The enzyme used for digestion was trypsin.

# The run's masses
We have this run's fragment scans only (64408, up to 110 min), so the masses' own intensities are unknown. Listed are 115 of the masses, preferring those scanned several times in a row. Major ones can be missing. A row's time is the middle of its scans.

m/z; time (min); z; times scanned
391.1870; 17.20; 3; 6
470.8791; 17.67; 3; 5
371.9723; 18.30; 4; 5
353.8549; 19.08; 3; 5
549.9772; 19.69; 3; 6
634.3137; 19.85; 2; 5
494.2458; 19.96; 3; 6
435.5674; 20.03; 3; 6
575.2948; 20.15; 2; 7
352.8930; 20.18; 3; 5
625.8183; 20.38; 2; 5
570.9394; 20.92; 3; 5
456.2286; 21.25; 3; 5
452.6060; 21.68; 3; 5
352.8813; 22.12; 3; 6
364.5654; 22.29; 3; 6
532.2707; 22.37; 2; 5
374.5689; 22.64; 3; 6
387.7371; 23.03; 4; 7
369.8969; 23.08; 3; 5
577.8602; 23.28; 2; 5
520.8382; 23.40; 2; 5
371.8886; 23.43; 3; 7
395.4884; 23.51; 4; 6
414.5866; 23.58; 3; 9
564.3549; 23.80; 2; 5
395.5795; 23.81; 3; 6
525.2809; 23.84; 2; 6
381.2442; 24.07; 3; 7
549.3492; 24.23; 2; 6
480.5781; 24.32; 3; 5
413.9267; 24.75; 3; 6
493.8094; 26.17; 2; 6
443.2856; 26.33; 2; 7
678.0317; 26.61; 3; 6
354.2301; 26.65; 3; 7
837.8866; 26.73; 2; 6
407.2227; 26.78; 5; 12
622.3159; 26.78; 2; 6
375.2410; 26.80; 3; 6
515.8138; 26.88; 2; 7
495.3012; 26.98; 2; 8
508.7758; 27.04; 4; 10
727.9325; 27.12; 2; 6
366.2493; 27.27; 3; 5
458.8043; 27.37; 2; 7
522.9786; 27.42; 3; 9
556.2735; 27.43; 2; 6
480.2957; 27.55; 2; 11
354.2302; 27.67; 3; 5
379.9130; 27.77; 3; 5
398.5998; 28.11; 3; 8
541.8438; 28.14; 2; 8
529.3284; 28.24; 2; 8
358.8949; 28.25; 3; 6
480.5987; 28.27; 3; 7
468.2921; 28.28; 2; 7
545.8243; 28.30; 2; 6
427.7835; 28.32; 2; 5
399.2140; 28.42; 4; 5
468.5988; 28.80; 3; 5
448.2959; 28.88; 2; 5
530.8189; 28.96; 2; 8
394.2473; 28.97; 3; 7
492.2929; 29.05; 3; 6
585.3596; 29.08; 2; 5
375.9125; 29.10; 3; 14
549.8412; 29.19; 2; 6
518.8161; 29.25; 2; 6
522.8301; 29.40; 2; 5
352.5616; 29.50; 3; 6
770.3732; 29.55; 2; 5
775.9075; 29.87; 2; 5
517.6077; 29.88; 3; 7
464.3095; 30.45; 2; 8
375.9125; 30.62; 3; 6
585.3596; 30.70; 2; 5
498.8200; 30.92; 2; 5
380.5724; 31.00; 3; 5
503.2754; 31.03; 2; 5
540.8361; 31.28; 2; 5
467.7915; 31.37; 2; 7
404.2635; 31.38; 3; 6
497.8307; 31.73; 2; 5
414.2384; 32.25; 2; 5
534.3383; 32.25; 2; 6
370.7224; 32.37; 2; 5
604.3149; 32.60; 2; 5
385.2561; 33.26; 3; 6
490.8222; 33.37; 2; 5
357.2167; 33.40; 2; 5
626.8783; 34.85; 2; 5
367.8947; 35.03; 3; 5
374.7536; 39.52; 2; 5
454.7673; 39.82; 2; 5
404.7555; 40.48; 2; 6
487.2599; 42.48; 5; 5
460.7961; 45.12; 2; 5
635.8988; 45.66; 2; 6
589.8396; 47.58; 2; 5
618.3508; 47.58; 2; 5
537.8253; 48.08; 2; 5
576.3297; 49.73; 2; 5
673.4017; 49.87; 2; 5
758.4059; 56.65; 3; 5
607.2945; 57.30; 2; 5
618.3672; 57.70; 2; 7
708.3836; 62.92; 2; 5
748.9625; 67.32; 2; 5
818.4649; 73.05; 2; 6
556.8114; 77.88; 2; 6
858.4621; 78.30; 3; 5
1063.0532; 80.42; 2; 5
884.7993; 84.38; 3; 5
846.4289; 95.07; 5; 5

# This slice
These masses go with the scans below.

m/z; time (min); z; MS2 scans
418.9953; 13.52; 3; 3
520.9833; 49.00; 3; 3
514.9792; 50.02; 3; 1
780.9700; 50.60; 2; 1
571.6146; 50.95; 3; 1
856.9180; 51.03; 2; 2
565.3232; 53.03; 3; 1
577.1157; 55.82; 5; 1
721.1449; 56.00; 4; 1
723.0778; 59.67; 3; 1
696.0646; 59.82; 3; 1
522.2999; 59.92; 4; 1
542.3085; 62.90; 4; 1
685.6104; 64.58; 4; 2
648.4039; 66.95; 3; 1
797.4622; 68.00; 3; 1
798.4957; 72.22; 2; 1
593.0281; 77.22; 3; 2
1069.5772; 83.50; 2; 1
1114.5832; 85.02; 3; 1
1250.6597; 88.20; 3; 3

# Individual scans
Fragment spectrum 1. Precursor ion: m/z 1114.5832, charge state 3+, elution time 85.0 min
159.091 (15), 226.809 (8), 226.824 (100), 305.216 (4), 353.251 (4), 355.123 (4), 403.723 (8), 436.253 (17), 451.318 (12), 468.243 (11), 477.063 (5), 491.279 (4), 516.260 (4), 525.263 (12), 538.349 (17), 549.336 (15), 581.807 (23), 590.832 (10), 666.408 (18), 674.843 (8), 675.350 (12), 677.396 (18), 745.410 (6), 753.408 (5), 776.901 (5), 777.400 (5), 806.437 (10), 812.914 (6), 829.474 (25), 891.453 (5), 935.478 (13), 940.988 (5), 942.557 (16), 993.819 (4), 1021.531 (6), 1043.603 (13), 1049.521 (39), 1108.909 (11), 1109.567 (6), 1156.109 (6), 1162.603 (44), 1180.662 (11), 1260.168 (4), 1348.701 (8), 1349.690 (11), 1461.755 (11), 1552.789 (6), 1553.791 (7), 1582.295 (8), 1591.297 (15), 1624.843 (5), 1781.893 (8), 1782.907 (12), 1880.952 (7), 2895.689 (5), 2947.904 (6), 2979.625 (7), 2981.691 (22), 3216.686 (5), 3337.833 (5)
Leading candidate: (tmtpro)-MLQEENIWIVGTAGEADHTLYQSK(tmtpro), 0.99
Fragment assignments: 159.091 W immonium, 305.216 tag ion, 436.253 b1, 451.318 y1, 538.349 y2, 549.336 b2, 590.832 y7^2, 666.408 y3, 675.350 y9-17^2, 677.396 b3, 776.901 y11^2, 777.400 y11^2 iso1, 806.437 b4, 829.474 y4, 891.453 y14^2, 935.478 b5, 940.988 y15^2, 942.557 y5, 1021.531 a6, 1043.603 y6, 1049.521 b6, 1108.909 precursor-17^3, 1162.603 b7, 1180.662 y7, 1349.690 y9-17, 1461.755 b9, 1552.789 y11, 1553.791 y11 iso1, 1781.893 y14, 1782.907 y14 iso1, 1880.952 y15

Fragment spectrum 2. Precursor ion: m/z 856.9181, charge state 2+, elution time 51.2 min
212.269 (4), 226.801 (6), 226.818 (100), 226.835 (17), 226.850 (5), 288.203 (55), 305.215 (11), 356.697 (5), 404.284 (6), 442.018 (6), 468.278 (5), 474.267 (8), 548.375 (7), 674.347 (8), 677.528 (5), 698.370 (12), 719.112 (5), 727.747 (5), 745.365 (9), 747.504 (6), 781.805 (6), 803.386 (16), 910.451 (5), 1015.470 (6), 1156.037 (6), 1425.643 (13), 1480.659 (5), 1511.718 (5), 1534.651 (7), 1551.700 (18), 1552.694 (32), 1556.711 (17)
Leading candidate: (tmtpro)-YETPDEAEADIR, 0.99
Fragment assignments: 288.203 y2, 305.215 tag ion, 468.278 b1, 474.267 y4, 674.347 y6, 698.370 b3, 803.386 y7, 910.451 b5, 1015.470 y9, 1425.643 b10

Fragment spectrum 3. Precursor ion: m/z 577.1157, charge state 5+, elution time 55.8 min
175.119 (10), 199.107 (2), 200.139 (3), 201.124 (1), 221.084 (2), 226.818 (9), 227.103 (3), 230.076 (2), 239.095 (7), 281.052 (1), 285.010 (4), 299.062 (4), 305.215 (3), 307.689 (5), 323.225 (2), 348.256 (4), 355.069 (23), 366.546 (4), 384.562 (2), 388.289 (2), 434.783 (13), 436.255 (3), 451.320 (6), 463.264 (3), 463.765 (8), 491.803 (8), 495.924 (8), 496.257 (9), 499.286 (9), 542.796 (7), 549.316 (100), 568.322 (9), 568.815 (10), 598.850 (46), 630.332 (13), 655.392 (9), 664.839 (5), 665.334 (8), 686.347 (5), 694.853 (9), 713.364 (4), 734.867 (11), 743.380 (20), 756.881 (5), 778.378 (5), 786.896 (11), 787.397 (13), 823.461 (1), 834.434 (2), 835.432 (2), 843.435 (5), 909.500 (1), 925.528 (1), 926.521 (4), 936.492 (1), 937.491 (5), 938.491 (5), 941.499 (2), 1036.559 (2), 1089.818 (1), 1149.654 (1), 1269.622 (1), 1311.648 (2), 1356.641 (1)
Leading candidate: (tmtpro)-MK(tmtpro)NDVISPEFDENGRPLRR, 0.99
Fragment assignments: 175.119 y1, 199.107 internal-PE-28, 201.124 internal-IS, 227.103 internal-PE, 230.076 internal-ND, 305.215 tag ion, 434.783 b2^2, 436.255 b1, 491.803 b3^2, 495.924 y12^3, 496.257 y12^3 iso1, 499.286 y8^2, 549.316 b4^2, 598.850 b5^2, 630.332 y10^2, 655.392 b6^2, 686.347 y11-17^2, 694.853 y11^2, 734.867 y12-17^2, 743.380 y12^2, 778.378 y13-17^2, 786.896 y13^2, 787.397 y13^2 iso1, 834.434 y14-18^2, 843.435 y14^2

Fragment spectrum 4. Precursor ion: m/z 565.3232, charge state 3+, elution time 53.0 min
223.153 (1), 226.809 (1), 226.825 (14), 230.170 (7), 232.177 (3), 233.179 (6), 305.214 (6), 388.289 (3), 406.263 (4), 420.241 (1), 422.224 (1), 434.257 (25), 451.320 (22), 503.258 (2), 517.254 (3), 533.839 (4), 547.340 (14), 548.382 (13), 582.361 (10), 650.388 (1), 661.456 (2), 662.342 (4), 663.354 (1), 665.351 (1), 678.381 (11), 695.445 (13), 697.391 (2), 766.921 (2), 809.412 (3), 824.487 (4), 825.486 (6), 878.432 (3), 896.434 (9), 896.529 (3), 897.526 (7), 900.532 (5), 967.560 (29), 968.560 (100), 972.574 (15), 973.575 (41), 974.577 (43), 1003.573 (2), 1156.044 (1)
Leading candidate: (tmtpro)-QNDFSHLPK(tmtpro), 0.90
Fragment assignments: 305.214 tag ion, 451.320 y1, 517.254 b6^2, 661.456 y3, 662.342 b3, 809.412 b4, 878.432 b5-18, 896.434 b5

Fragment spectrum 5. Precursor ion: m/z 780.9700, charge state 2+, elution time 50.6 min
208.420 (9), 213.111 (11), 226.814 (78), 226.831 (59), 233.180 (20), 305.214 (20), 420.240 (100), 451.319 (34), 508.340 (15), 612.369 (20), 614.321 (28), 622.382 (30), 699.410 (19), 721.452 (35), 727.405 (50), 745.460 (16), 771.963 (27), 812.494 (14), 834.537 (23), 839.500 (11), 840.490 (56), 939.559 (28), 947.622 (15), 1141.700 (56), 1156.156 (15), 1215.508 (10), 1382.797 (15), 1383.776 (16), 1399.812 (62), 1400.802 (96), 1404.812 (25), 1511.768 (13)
Leading candidate: (tmtpro)-DGHLIVNGK(tmtpro), 0.99
Fragment assignments: 305.214 tag ion, 420.240 b1, 451.319 y1, 508.340 y2, 614.321 b3, 622.382 y3, 699.410 a4, 721.452 y4, 727.405 b4, 771.963 precursor-18^2, 812.494 a5, 834.537 y5, 840.490 b5, 939.559 b6, 947.622 y6, 1141.700 y8

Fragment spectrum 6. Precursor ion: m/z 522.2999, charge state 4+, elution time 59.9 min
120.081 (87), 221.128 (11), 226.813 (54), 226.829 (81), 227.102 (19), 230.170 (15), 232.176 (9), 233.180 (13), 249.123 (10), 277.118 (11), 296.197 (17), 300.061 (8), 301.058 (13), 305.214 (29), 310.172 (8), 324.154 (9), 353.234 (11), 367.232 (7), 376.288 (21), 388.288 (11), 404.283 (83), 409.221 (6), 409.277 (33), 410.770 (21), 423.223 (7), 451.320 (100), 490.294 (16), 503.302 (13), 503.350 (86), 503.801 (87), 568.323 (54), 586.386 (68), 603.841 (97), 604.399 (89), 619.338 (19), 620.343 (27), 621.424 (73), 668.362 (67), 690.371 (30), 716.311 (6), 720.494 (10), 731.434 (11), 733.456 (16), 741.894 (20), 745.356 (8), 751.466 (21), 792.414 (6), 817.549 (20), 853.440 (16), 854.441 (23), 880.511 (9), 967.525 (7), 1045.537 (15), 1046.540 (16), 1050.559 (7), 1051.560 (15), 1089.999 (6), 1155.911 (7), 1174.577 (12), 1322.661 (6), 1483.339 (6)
Leading candidate: (tmtpro)-VVTFEAEGEVNRK(tmtpro), 0.99
Fragment assignments: 120.081 F immonium, 221.128 internal-TF-28, 249.123 internal-TF, 277.118 internal-FE, 305.214 tag ion, 376.288 a1, 404.283 b1, 410.770 y4^2, 451.320 y1, 503.350 b2, 503.801 y6^2, 568.323 y7^2, 586.386 b3-18, 603.841 y8^2, 604.399 b3, 668.362 y9^2, 733.456 b4-18, 741.894 y10^2, 751.466 b4, 792.414 y11^2, 880.511 b5

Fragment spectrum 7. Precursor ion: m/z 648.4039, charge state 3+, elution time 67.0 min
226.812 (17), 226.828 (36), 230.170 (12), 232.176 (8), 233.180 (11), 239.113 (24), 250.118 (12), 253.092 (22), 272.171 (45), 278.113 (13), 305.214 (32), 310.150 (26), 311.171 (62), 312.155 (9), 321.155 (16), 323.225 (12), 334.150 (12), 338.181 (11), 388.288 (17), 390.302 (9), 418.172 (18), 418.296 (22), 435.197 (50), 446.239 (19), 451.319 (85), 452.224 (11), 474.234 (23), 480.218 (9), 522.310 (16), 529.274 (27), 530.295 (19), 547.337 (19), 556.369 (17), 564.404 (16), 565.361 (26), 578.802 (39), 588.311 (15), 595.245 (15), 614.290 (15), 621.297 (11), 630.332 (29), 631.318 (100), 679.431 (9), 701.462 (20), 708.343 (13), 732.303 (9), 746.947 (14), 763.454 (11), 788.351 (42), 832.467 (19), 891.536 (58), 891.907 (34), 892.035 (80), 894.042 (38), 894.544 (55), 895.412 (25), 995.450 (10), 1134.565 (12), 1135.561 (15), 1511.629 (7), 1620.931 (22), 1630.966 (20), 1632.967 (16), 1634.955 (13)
Leading candidate: (tmtpro)-IEGLDK(tmtpro)IDK(tmtpro), 0.90
Fragment assignments: 305.214 tag ion, 390.302 a1, 418.296 b1, 451.319 y1, 547.337 b2, 556.369 y4^2, 679.431 y3, 746.947 b8^2, 763.454 y8^2, 832.467 b5

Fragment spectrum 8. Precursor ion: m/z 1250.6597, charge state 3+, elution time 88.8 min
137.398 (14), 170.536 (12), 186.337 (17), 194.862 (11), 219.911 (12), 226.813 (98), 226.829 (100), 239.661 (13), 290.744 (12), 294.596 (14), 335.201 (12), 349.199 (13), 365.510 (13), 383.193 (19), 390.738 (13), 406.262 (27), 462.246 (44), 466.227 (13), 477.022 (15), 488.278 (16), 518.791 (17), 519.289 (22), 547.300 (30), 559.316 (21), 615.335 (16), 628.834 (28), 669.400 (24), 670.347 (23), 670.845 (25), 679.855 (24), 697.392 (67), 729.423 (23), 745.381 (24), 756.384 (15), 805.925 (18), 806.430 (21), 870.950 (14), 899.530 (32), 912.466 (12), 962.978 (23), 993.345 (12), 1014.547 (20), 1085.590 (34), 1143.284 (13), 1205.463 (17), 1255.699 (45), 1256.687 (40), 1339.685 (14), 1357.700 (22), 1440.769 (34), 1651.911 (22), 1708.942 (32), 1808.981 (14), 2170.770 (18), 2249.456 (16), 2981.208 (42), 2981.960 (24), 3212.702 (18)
Leading candidate: (tmtpro)-TPGHPEIGYTPGVETTTGPLGQGLAN(deam)AVGLAIAER, 0.98
Fragment assignments: 349.199 b4^2, 383.193 internal-PGVE, 406.262 b1, 462.246 b6^2, 488.278 y4, 518.791 b7^2, 519.289 b7^2 iso1, 547.300 b8^2, 559.316 y5, 628.834 b9^2, 669.400 a4, 670.347 b10-18^2, 670.845 b10-18^2 iso1, 697.392 b4, 729.423 y7, 756.384 b12^2, 805.925 b13^2, 806.430 b13^2 iso1, 899.530 y9, 1014.547 y10, 1085.590 y11, 1255.699 y13, 1339.685 b10-18, 1357.700 b10, 1440.769 y15, 1808.981 y19

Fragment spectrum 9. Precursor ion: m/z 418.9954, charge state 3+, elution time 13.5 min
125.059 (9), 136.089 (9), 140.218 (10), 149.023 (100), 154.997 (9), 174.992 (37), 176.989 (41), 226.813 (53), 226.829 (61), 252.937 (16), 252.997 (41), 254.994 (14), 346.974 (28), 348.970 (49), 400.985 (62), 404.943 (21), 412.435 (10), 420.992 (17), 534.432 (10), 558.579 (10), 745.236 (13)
Leading candidate: no reliable match

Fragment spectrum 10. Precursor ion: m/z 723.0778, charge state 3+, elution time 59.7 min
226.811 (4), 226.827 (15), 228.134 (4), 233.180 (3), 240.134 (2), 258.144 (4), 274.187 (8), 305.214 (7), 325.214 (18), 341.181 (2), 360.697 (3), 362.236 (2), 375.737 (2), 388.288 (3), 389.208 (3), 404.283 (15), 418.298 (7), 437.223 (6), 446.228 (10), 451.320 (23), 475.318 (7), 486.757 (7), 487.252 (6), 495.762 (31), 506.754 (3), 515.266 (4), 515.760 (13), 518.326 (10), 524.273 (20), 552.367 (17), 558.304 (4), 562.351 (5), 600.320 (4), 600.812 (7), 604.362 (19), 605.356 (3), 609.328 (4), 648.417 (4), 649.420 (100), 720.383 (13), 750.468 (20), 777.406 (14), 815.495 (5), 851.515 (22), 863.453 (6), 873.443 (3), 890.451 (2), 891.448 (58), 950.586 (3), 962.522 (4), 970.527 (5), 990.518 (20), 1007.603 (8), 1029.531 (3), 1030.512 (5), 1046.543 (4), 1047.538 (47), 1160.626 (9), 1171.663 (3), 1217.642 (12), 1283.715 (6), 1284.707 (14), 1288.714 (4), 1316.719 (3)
Leading candidate: (tmtpro)-VNSDGNVGIGVTTPTK(tmtpro), 0.99
Fragment assignments: 228.134 internal-GIG, 240.134 internal-GVT-18, 258.144 internal-GVT, 305.214 tag ion, 325.214 y3^2, 375.737 y4^2, 404.283 b1, 451.320 y1, 518.326 b2, 552.367 y2, 605.356 b3, 649.420 y3, 720.383 b4, 750.468 y4, 777.406 b5, 851.515 y5, 863.453 a6, 873.443 b6-18, 891.448 b6, 950.586 y6, 962.522 a7, 990.518 b7, 1007.603 y7, 1029.531 b8-18, 1030.512 b8-17, 1047.538 b8, 1160.626 b9, 1217.642 b10, 1288.714 a11, 1316.719 b11

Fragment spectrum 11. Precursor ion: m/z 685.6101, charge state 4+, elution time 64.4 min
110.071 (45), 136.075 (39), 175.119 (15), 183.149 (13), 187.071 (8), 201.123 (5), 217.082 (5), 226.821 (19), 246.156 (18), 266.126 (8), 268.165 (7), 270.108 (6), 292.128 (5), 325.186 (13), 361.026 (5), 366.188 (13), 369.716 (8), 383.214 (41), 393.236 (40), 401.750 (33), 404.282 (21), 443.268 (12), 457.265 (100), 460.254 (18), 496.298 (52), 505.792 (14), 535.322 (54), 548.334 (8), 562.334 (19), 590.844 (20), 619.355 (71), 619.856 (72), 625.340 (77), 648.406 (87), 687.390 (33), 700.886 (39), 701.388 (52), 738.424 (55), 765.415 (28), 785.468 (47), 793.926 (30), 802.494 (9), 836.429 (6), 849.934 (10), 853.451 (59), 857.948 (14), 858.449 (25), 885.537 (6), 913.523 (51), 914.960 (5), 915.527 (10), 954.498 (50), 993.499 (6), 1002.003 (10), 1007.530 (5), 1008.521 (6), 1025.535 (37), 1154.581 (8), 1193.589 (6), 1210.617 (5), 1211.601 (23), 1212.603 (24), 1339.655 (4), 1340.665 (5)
Leading candidate: (tmtpro)-VMIHQPLGGYQ(deam)GQATDIEIHAR, 0.60; alternatively (tmtpro)-VMIHQPLGGYQGQ(deam)ATDIEIHAR, 0.35
The doubt is over which residue is modified.
Fragment assignments, assuming the first: 110.071 H immonium, 136.075 Y immonium, 175.119 y1, 187.071 internal-Q(deam)G, 217.082 internal-TD, 246.156 y2, 266.126 internal-HQ, 268.165 internal-PLG, 325.186 internal-PLGG, 366.188 y3-17, 369.716 y6^2, 383.214 y3, 393.236 b4^2, 404.282 b1, 457.265 b5^2, 496.298 y4, 505.792 b6^2, 535.322 b2, 562.334 b7^2, 590.844 b8^2, 619.355 b9^2, 619.856 b9^2 iso1, 625.340 y5, 648.406 b3, 700.886 b10^2, 701.388 b10^2 iso1, 738.424 y6, 765.415 b11^2, 785.468 b4, 836.429 y7-17, 853.451 y7, 857.948 b13^2, 858.449 b13^2 iso1, 913.523 b5, 954.498 y8, 1007.530 y9-18, 1025.535 y9, 1193.589 y11-17, 1210.617 y11, 1339.655 y12, 1340.665 y12 iso1

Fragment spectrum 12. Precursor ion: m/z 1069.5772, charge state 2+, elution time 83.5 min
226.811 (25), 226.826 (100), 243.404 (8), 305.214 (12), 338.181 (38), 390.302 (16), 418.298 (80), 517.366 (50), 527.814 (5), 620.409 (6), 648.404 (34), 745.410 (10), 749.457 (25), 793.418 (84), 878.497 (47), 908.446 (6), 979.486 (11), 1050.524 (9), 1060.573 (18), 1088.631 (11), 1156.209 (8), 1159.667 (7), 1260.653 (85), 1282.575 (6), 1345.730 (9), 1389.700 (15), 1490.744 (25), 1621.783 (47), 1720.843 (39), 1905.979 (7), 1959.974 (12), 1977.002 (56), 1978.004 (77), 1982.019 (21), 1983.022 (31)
Leading candidate: (tmtpro)-LVMTEPLAADNIVEYR, 0.99
Fragment assignments: 305.214 tag ion, 338.181 y2, 390.302 a1, 418.298 b1, 517.366 b2, 620.409 a3, 648.404 b3, 749.457 b4, 793.418 y6, 878.497 b5, 908.446 y7, 979.486 y8, 1050.524 y9, 1060.573 precursor-18^2, 1088.631 b7, 1159.667 b8, 1260.653 y11, 1345.730 b10, 1389.700 y12, 1490.744 y13, 1621.783 y14, 1720.843 y15

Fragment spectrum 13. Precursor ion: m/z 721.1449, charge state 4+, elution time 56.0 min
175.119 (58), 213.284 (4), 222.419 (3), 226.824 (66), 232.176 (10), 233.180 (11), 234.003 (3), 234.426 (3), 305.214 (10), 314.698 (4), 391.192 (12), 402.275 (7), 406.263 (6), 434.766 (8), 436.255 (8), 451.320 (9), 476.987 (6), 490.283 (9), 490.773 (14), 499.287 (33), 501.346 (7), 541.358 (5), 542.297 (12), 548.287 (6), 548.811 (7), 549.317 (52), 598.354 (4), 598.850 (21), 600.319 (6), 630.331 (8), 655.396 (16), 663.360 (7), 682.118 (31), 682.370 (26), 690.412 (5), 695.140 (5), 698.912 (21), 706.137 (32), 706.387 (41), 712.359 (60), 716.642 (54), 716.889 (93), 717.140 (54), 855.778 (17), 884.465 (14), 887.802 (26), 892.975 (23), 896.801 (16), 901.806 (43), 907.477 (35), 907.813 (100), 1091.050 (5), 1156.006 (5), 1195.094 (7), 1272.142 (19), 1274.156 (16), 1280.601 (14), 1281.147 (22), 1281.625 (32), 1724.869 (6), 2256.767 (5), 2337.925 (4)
Same neutral mass as scan 3, in a different charge state and at about the same time. Recurring here: that scan's b1, b4^2, b5^2, b6^2, y1, y8^2 and y10^2.
Leading candidate: (tmtpro)-MK(tmtpro)NDVISPEFDENGRPLRR, 0.99
Fragment assignments: 175.119 y1, 305.214 tag ion, 434.766 y7^2, 436.255 b1, 490.283 y8-18^2, 490.773 y8-17^2, 499.287 y8^2, 541.358 y4, 548.287 y9-17^2, 549.317 b4^2, 598.850 b5^2, 630.331 y10^2, 655.396 b6^2, 698.912 b7^2, 716.642 precursor-18^4, 716.889 precursor-17^4, 717.140 precursor-17^4 iso1, 884.465 y15-17^2, 892.975 y15^2

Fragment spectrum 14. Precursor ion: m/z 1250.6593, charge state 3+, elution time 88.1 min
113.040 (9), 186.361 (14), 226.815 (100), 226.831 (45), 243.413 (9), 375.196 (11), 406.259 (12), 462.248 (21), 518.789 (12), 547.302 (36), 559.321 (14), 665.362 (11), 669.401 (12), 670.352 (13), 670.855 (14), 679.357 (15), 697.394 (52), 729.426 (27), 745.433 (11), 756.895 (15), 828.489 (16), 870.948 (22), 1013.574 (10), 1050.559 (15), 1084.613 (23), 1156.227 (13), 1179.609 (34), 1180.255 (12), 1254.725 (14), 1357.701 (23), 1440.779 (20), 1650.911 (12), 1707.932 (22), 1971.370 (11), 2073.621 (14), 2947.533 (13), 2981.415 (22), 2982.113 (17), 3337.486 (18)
Same precursor as scan 8. A modification may sit on another residue here, which would move the fragments between the two sites. Shared peaks include scan 8's b4, b6^2, b7^2, b8^2, b10, y5, y7 and y15.
Leading candidate: (tmtpro)-TPGHPEIGYTPGVETTTGPLGQ(deam)GLANAVGLAIAER, 0.85
Fragment assignments: 375.196 y3, 406.259 b1, 462.248 b6^2, 518.789 b7^2, 547.302 b8^2, 559.321 y5, 669.401 a4, 670.352 b10-18^2, 670.855 b10-18^2 iso1, 679.357 b10^2, 697.394 b4, 729.426 y7, 828.489 y8, 1013.574 y10, 1084.613 y11, 1254.725 y13, 1357.701 b10, 1440.779 y15, 1650.911 y17, 1707.932 y18

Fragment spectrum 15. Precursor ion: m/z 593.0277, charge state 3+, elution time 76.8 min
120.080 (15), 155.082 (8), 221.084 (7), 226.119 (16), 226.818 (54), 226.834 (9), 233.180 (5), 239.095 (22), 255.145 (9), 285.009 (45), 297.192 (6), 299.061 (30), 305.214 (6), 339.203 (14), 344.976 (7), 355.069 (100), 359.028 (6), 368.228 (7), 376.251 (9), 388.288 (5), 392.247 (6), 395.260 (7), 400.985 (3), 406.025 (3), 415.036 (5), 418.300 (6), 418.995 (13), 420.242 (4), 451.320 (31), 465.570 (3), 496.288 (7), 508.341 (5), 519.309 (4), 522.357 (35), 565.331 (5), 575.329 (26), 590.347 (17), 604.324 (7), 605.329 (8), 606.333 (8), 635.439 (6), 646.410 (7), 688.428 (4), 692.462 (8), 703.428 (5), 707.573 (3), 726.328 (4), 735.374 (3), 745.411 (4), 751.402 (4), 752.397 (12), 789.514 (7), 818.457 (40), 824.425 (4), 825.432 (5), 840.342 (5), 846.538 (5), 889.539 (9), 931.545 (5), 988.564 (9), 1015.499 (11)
Leading candidate: (tmtpro)-DVALDIGPGLAK(tmtpro), 0.99
Fragment assignments: 305.214 tag ion, 339.203 internal-PGLA, 392.247 a1, 395.260 y5^2, 420.242 b1, 451.320 y1, 519.309 b2, 522.357 y2, 590.347 b3, 635.439 y3, 692.462 y4, 703.428 b4, 789.514 y5, 818.457 b5, 846.538 y6, 931.545 b6, 988.564 b7

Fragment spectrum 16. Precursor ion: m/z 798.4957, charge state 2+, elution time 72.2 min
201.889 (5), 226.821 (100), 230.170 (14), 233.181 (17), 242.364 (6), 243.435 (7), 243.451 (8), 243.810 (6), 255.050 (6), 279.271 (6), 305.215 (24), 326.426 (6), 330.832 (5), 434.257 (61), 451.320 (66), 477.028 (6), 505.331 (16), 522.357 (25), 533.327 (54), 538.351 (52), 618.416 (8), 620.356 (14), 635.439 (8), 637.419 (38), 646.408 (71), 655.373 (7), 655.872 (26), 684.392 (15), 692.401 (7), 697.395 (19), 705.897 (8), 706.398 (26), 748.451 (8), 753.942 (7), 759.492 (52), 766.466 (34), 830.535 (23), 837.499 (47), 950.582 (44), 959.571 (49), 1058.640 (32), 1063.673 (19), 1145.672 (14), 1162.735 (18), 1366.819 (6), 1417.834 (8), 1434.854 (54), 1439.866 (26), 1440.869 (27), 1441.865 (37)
Leading candidate: (tmtpro)-EVILAEVSK(tmtpro), 0.99
Fragment assignments: 305.215 tag ion, 434.257 b1, 451.320 y1, 505.331 a2, 533.327 b2, 538.351 y2, 618.416 a3, 637.419 y3, 646.408 b3, 748.451 y4-18, 759.492 b4, 766.466 y4, 830.535 b5, 837.499 y5, 950.582 y6, 959.571 b6, 1058.640 b7, 1063.673 y7, 1145.672 b8, 1162.735 y8

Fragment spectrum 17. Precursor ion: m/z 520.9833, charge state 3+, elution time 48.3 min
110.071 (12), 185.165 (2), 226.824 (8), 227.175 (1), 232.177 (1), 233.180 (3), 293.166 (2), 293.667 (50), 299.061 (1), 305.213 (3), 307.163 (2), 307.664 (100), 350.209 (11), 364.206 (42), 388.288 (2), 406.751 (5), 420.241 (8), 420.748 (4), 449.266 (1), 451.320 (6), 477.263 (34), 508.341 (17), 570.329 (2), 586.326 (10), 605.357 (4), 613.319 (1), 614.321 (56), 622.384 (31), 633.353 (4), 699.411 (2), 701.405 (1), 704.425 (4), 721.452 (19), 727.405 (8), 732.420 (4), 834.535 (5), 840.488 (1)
The same neutral mass as scan 5, at another charge, but 2 min earlier. Shared peaks include scan 5's b3, b4, b5, y1, y2, y3, y4 and y5.
Leading candidate: (tmtpro)-DGHLIVNGK(tmtpro), 0.99
Fragment assignments: 110.071 H immonium, 227.175 internal-LI, 305.213 tag ion, 307.664 b3^2, 364.206 b4^2, 420.241 b1, 420.748 b5^2, 449.266 a2, 451.320 y1, 477.263 b2, 508.341 y2, 586.326 a3, 605.357 y3-17, 614.321 b3, 622.384 y3, 699.411 a4, 704.425 y4-17, 721.452 y4, 727.405 b4, 834.535 y5, 840.488 b5

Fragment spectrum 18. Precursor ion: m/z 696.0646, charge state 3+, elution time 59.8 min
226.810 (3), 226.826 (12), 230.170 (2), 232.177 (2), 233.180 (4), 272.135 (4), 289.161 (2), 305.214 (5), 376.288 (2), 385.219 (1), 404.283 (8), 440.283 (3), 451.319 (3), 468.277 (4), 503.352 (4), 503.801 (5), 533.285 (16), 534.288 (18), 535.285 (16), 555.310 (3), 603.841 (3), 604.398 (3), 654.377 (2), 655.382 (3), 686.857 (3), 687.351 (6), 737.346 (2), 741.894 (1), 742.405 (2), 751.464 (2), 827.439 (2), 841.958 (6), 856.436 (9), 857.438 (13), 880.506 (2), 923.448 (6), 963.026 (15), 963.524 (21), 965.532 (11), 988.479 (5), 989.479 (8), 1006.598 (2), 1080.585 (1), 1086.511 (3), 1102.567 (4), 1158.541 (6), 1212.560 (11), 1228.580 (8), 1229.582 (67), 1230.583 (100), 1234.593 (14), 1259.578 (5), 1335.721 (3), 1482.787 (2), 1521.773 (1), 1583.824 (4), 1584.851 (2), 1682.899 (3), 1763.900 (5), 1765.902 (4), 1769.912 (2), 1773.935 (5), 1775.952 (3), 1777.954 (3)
The same neutral mass as scan 6, in a different charge state and at about the same time. Shared peaks include scan 6's b2, b3, b4, b5, y1, y6^2, y8^2 and y10^2.
Leading candidate: (tmtpro)-VVTFEAEGEVNRK(tmtpro), 0.90
Fragment assignments: 305.214 tag ion, 376.288 a1, 404.283 b1, 451.319 y1, 503.352 b2, 503.801 y6^2, 603.841 y8^2, 604.398 b3, 741.894 y10^2, 751.464 b4, 841.958 y12^2, 880.506 b5, 1006.598 y6, 1080.585 b7, 1335.721 y9, 1482.787 y10, 1583.824 y11, 1682.899 y12

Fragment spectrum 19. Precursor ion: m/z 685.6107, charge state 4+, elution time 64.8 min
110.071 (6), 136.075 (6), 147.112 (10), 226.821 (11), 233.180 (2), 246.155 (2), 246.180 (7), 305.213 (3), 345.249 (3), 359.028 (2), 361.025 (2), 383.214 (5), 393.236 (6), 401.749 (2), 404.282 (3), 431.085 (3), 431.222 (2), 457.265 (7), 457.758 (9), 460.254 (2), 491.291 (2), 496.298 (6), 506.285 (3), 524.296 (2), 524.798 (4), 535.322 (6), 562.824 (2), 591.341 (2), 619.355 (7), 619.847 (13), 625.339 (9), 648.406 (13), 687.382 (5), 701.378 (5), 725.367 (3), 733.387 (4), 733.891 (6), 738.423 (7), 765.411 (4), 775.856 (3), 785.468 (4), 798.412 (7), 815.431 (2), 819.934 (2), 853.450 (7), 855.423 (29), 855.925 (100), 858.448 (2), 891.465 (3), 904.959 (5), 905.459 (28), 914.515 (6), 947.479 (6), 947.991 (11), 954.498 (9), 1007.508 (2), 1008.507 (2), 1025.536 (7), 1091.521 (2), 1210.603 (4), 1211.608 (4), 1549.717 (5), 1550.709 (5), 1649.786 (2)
Leading candidate: (tmtpro)-VMIHQ(deam)PLGGYQGQATDIEIHAR, 0.99
Fragment assignments: 110.071 H immonium, 136.075 Y immonium, 246.155 y2, 305.213 tag ion, 383.214 y3, 393.236 b4^2, 404.282 b1, 457.758 b5^2, 496.298 y4, 506.285 b6^2, 535.322 b2, 562.824 b7^2, 591.341 b8^2, 619.847 b9^2, 625.339 y5, 648.406 b3, 701.378 b10^2, 738.423 y6, 765.411 b11^2, 785.468 b4, 853.450 y7, 855.925 y16-18^2, 914.515 b5, 954.498 y8, 1008.507 y9-17, 1025.536 y9

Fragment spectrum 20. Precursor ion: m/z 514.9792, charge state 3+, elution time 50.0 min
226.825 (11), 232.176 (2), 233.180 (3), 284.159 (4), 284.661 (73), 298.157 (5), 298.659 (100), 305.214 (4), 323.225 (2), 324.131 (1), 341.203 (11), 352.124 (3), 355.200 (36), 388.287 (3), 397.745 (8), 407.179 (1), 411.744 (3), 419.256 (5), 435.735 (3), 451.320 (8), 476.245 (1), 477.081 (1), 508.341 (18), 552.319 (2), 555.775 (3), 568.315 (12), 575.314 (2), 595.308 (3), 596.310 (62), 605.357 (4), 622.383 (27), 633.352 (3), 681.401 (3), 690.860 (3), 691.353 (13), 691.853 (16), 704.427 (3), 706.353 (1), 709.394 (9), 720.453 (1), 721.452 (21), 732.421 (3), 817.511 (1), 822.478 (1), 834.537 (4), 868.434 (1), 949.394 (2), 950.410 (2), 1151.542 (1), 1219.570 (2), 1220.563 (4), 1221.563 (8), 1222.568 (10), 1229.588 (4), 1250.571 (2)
Relative to scan 5, this peptide measures about 18.01 Da lighter. Shared peaks include scan 5's y1, y2, y3, y4 and y5. Moved by the same mass: scan 5's b3 to 596.310, b4 to 709.394, b5 to 822.478.
Leading candidate: (tmtpro)-D(-h2o)GHLIVNGK(tmtpro), 0.85
Fragment assignments: 298.659 b3^2, 305.214 tag ion, 355.200 b4^2, 411.744 b5^2, 451.320 y1, 508.341 y2, 568.315 a3, 596.310 b3, 605.357 y3-17, 622.383 y3, 681.401 a4, 704.427 y4-17, 709.394 b4, 721.452 y4, 817.511 y5-17, 822.478 b5, 834.537 y5

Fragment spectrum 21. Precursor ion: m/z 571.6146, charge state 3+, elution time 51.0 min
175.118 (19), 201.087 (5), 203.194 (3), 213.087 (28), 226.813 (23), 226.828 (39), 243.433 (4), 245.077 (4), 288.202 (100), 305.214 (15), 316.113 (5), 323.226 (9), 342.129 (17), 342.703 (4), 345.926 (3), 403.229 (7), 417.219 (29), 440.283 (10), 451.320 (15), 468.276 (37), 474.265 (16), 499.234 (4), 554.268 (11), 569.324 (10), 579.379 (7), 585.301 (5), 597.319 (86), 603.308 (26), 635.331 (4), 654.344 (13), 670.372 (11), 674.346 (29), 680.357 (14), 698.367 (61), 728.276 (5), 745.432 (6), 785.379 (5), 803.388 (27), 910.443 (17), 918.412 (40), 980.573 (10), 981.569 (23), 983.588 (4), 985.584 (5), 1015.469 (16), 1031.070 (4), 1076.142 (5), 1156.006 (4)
Same neutral mass as scan 2, at another charge and at about the same time. Recurring here: scan 2's b1, b3, b5, y2, y4, y6, y7 and y9.
Leading candidate: (tmtpro)-YETPDEAEADIR, 0.99
Fragment assignments: 175.118 y1, 201.087 internal-EA, 213.087 internal-PD, 245.077 internal-DE, 288.202 y2, 305.214 tag ion, 316.113 internal-DEA, 342.129 internal-PDE, 403.229 y3, 440.283 a1, 468.276 b1, 474.265 y4, 499.234 y9-18^2, 569.324 a2, 585.301 y5-18, 597.319 b2, 603.308 y5, 670.372 a3, 674.346 y6, 680.357 b3-18, 698.367 b3, 785.379 y7-18, 803.388 y7, 910.443 b5, 918.412 y8, 1015.469 y9

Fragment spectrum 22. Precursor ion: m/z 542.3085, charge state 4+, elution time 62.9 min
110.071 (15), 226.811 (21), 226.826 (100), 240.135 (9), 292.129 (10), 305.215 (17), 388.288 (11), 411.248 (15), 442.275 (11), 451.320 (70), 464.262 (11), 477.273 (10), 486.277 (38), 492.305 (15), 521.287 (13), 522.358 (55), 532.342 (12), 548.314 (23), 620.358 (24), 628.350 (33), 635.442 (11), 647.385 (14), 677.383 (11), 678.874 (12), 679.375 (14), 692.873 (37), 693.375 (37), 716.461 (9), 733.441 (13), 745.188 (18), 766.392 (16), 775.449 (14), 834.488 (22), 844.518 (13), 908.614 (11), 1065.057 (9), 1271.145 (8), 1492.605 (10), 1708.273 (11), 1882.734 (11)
Leading candidate: (tmtpro)-SEVLTHIGNEM(ox)LAK(tmtpro), 0.99
Fragment assignments: 110.071 H immonium, 305.215 tag ion, 451.320 y1, 477.273 b6-18^2, 486.277 b6^2, 521.287 b2, 522.358 y2, 620.358 b3, 628.350 b9^2, 635.442 y3, 692.873 b10^2, 693.375 b10^2 iso1, 733.441 b4, 766.392 b11^2, 834.488 b5

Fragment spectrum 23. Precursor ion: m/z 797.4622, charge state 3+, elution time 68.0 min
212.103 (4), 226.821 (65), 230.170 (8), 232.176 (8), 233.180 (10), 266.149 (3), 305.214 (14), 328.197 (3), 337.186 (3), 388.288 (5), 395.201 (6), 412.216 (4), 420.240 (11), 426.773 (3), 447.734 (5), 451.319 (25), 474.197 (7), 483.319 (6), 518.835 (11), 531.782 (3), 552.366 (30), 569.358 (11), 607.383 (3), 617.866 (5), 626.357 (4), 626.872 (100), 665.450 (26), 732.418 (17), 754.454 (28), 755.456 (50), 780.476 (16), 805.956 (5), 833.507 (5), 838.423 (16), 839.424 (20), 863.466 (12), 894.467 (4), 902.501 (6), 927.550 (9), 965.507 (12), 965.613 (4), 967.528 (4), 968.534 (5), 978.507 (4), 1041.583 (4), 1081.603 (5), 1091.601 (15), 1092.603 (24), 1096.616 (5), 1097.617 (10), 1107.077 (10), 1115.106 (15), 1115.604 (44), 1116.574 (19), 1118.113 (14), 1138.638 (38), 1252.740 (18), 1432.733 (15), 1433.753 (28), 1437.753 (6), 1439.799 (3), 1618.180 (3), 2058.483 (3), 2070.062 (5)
Leading candidate: (tmtpro)-DK(tmtpro)LATDPNFDLTK(tmtpro), 0.99
Fragment assignments: 305.214 tag ion, 420.240 b1, 426.773 b2^2, 451.319 y1, 474.197 internal-DPNF, 483.319 b3^2, 518.835 b4^2, 552.366 y2, 569.358 b5^2, 617.866 b6-18^2, 626.872 b6^2, 665.450 y3, 732.418 b8^2, 780.476 y4, 805.956 b9^2, 863.466 b10^2, 927.550 y5, 1041.583 y6, 1138.638 y7, 1252.740 b6

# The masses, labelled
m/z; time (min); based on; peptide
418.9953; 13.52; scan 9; unassigned
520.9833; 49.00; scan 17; (tmtpro)-DGHLIVNGK(tmtpro)
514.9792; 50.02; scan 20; (tmtpro)-D(-h2o)GHLIVNGK(tmtpro)
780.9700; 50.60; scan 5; (tmtpro)-DGHLIVNGK(tmtpro)
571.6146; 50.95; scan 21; (tmtpro)-YETPDEAEADIR
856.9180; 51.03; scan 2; (tmtpro)-YETPDEAEADIR
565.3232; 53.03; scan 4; (tmtpro)-QNDFSHLPK(tmtpro)
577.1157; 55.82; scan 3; (tmtpro)-MK(tmtpro)NDVISPEFDENGRPLRR
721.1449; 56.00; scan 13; (tmtpro)-MK(tmtpro)NDVISPEFDENGRPLRR
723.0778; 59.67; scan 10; (tmtpro)-VNSDGNVGIGVTTPTK(tmtpro)
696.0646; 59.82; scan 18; (tmtpro)-VVTFEAEGEVNRK(tmtpro)
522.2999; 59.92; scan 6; (tmtpro)-VVTFEAEGEVNRK(tmtpro)
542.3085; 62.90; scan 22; (tmtpro)-SEVLTHIGNEM(ox)LAK(tmtpro)
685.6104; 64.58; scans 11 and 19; (tmtpro)-VMIHQ(deam)PLGGYQGQATDIEIHAR
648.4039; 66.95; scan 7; (tmtpro)-IEGLDK(tmtpro)IDK(tmtpro)
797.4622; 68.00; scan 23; (tmtpro)-DK(tmtpro)LATDPNFDLTK(tmtpro)
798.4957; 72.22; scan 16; (tmtpro)-EVILAEVSK(tmtpro)
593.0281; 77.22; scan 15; (tmtpro)-DVALDIGPGLAK(tmtpro)
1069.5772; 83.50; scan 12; (tmtpro)-LVMTEPLAADNIVEYR
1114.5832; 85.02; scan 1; (tmtpro)-MLQEENIWIVGTAGEADHTLYQSK(tmtpro)
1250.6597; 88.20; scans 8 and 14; (tmtpro)-TPGHPEIGYTPGVETTTGPLGQGLAN(deam)AVGLAIAER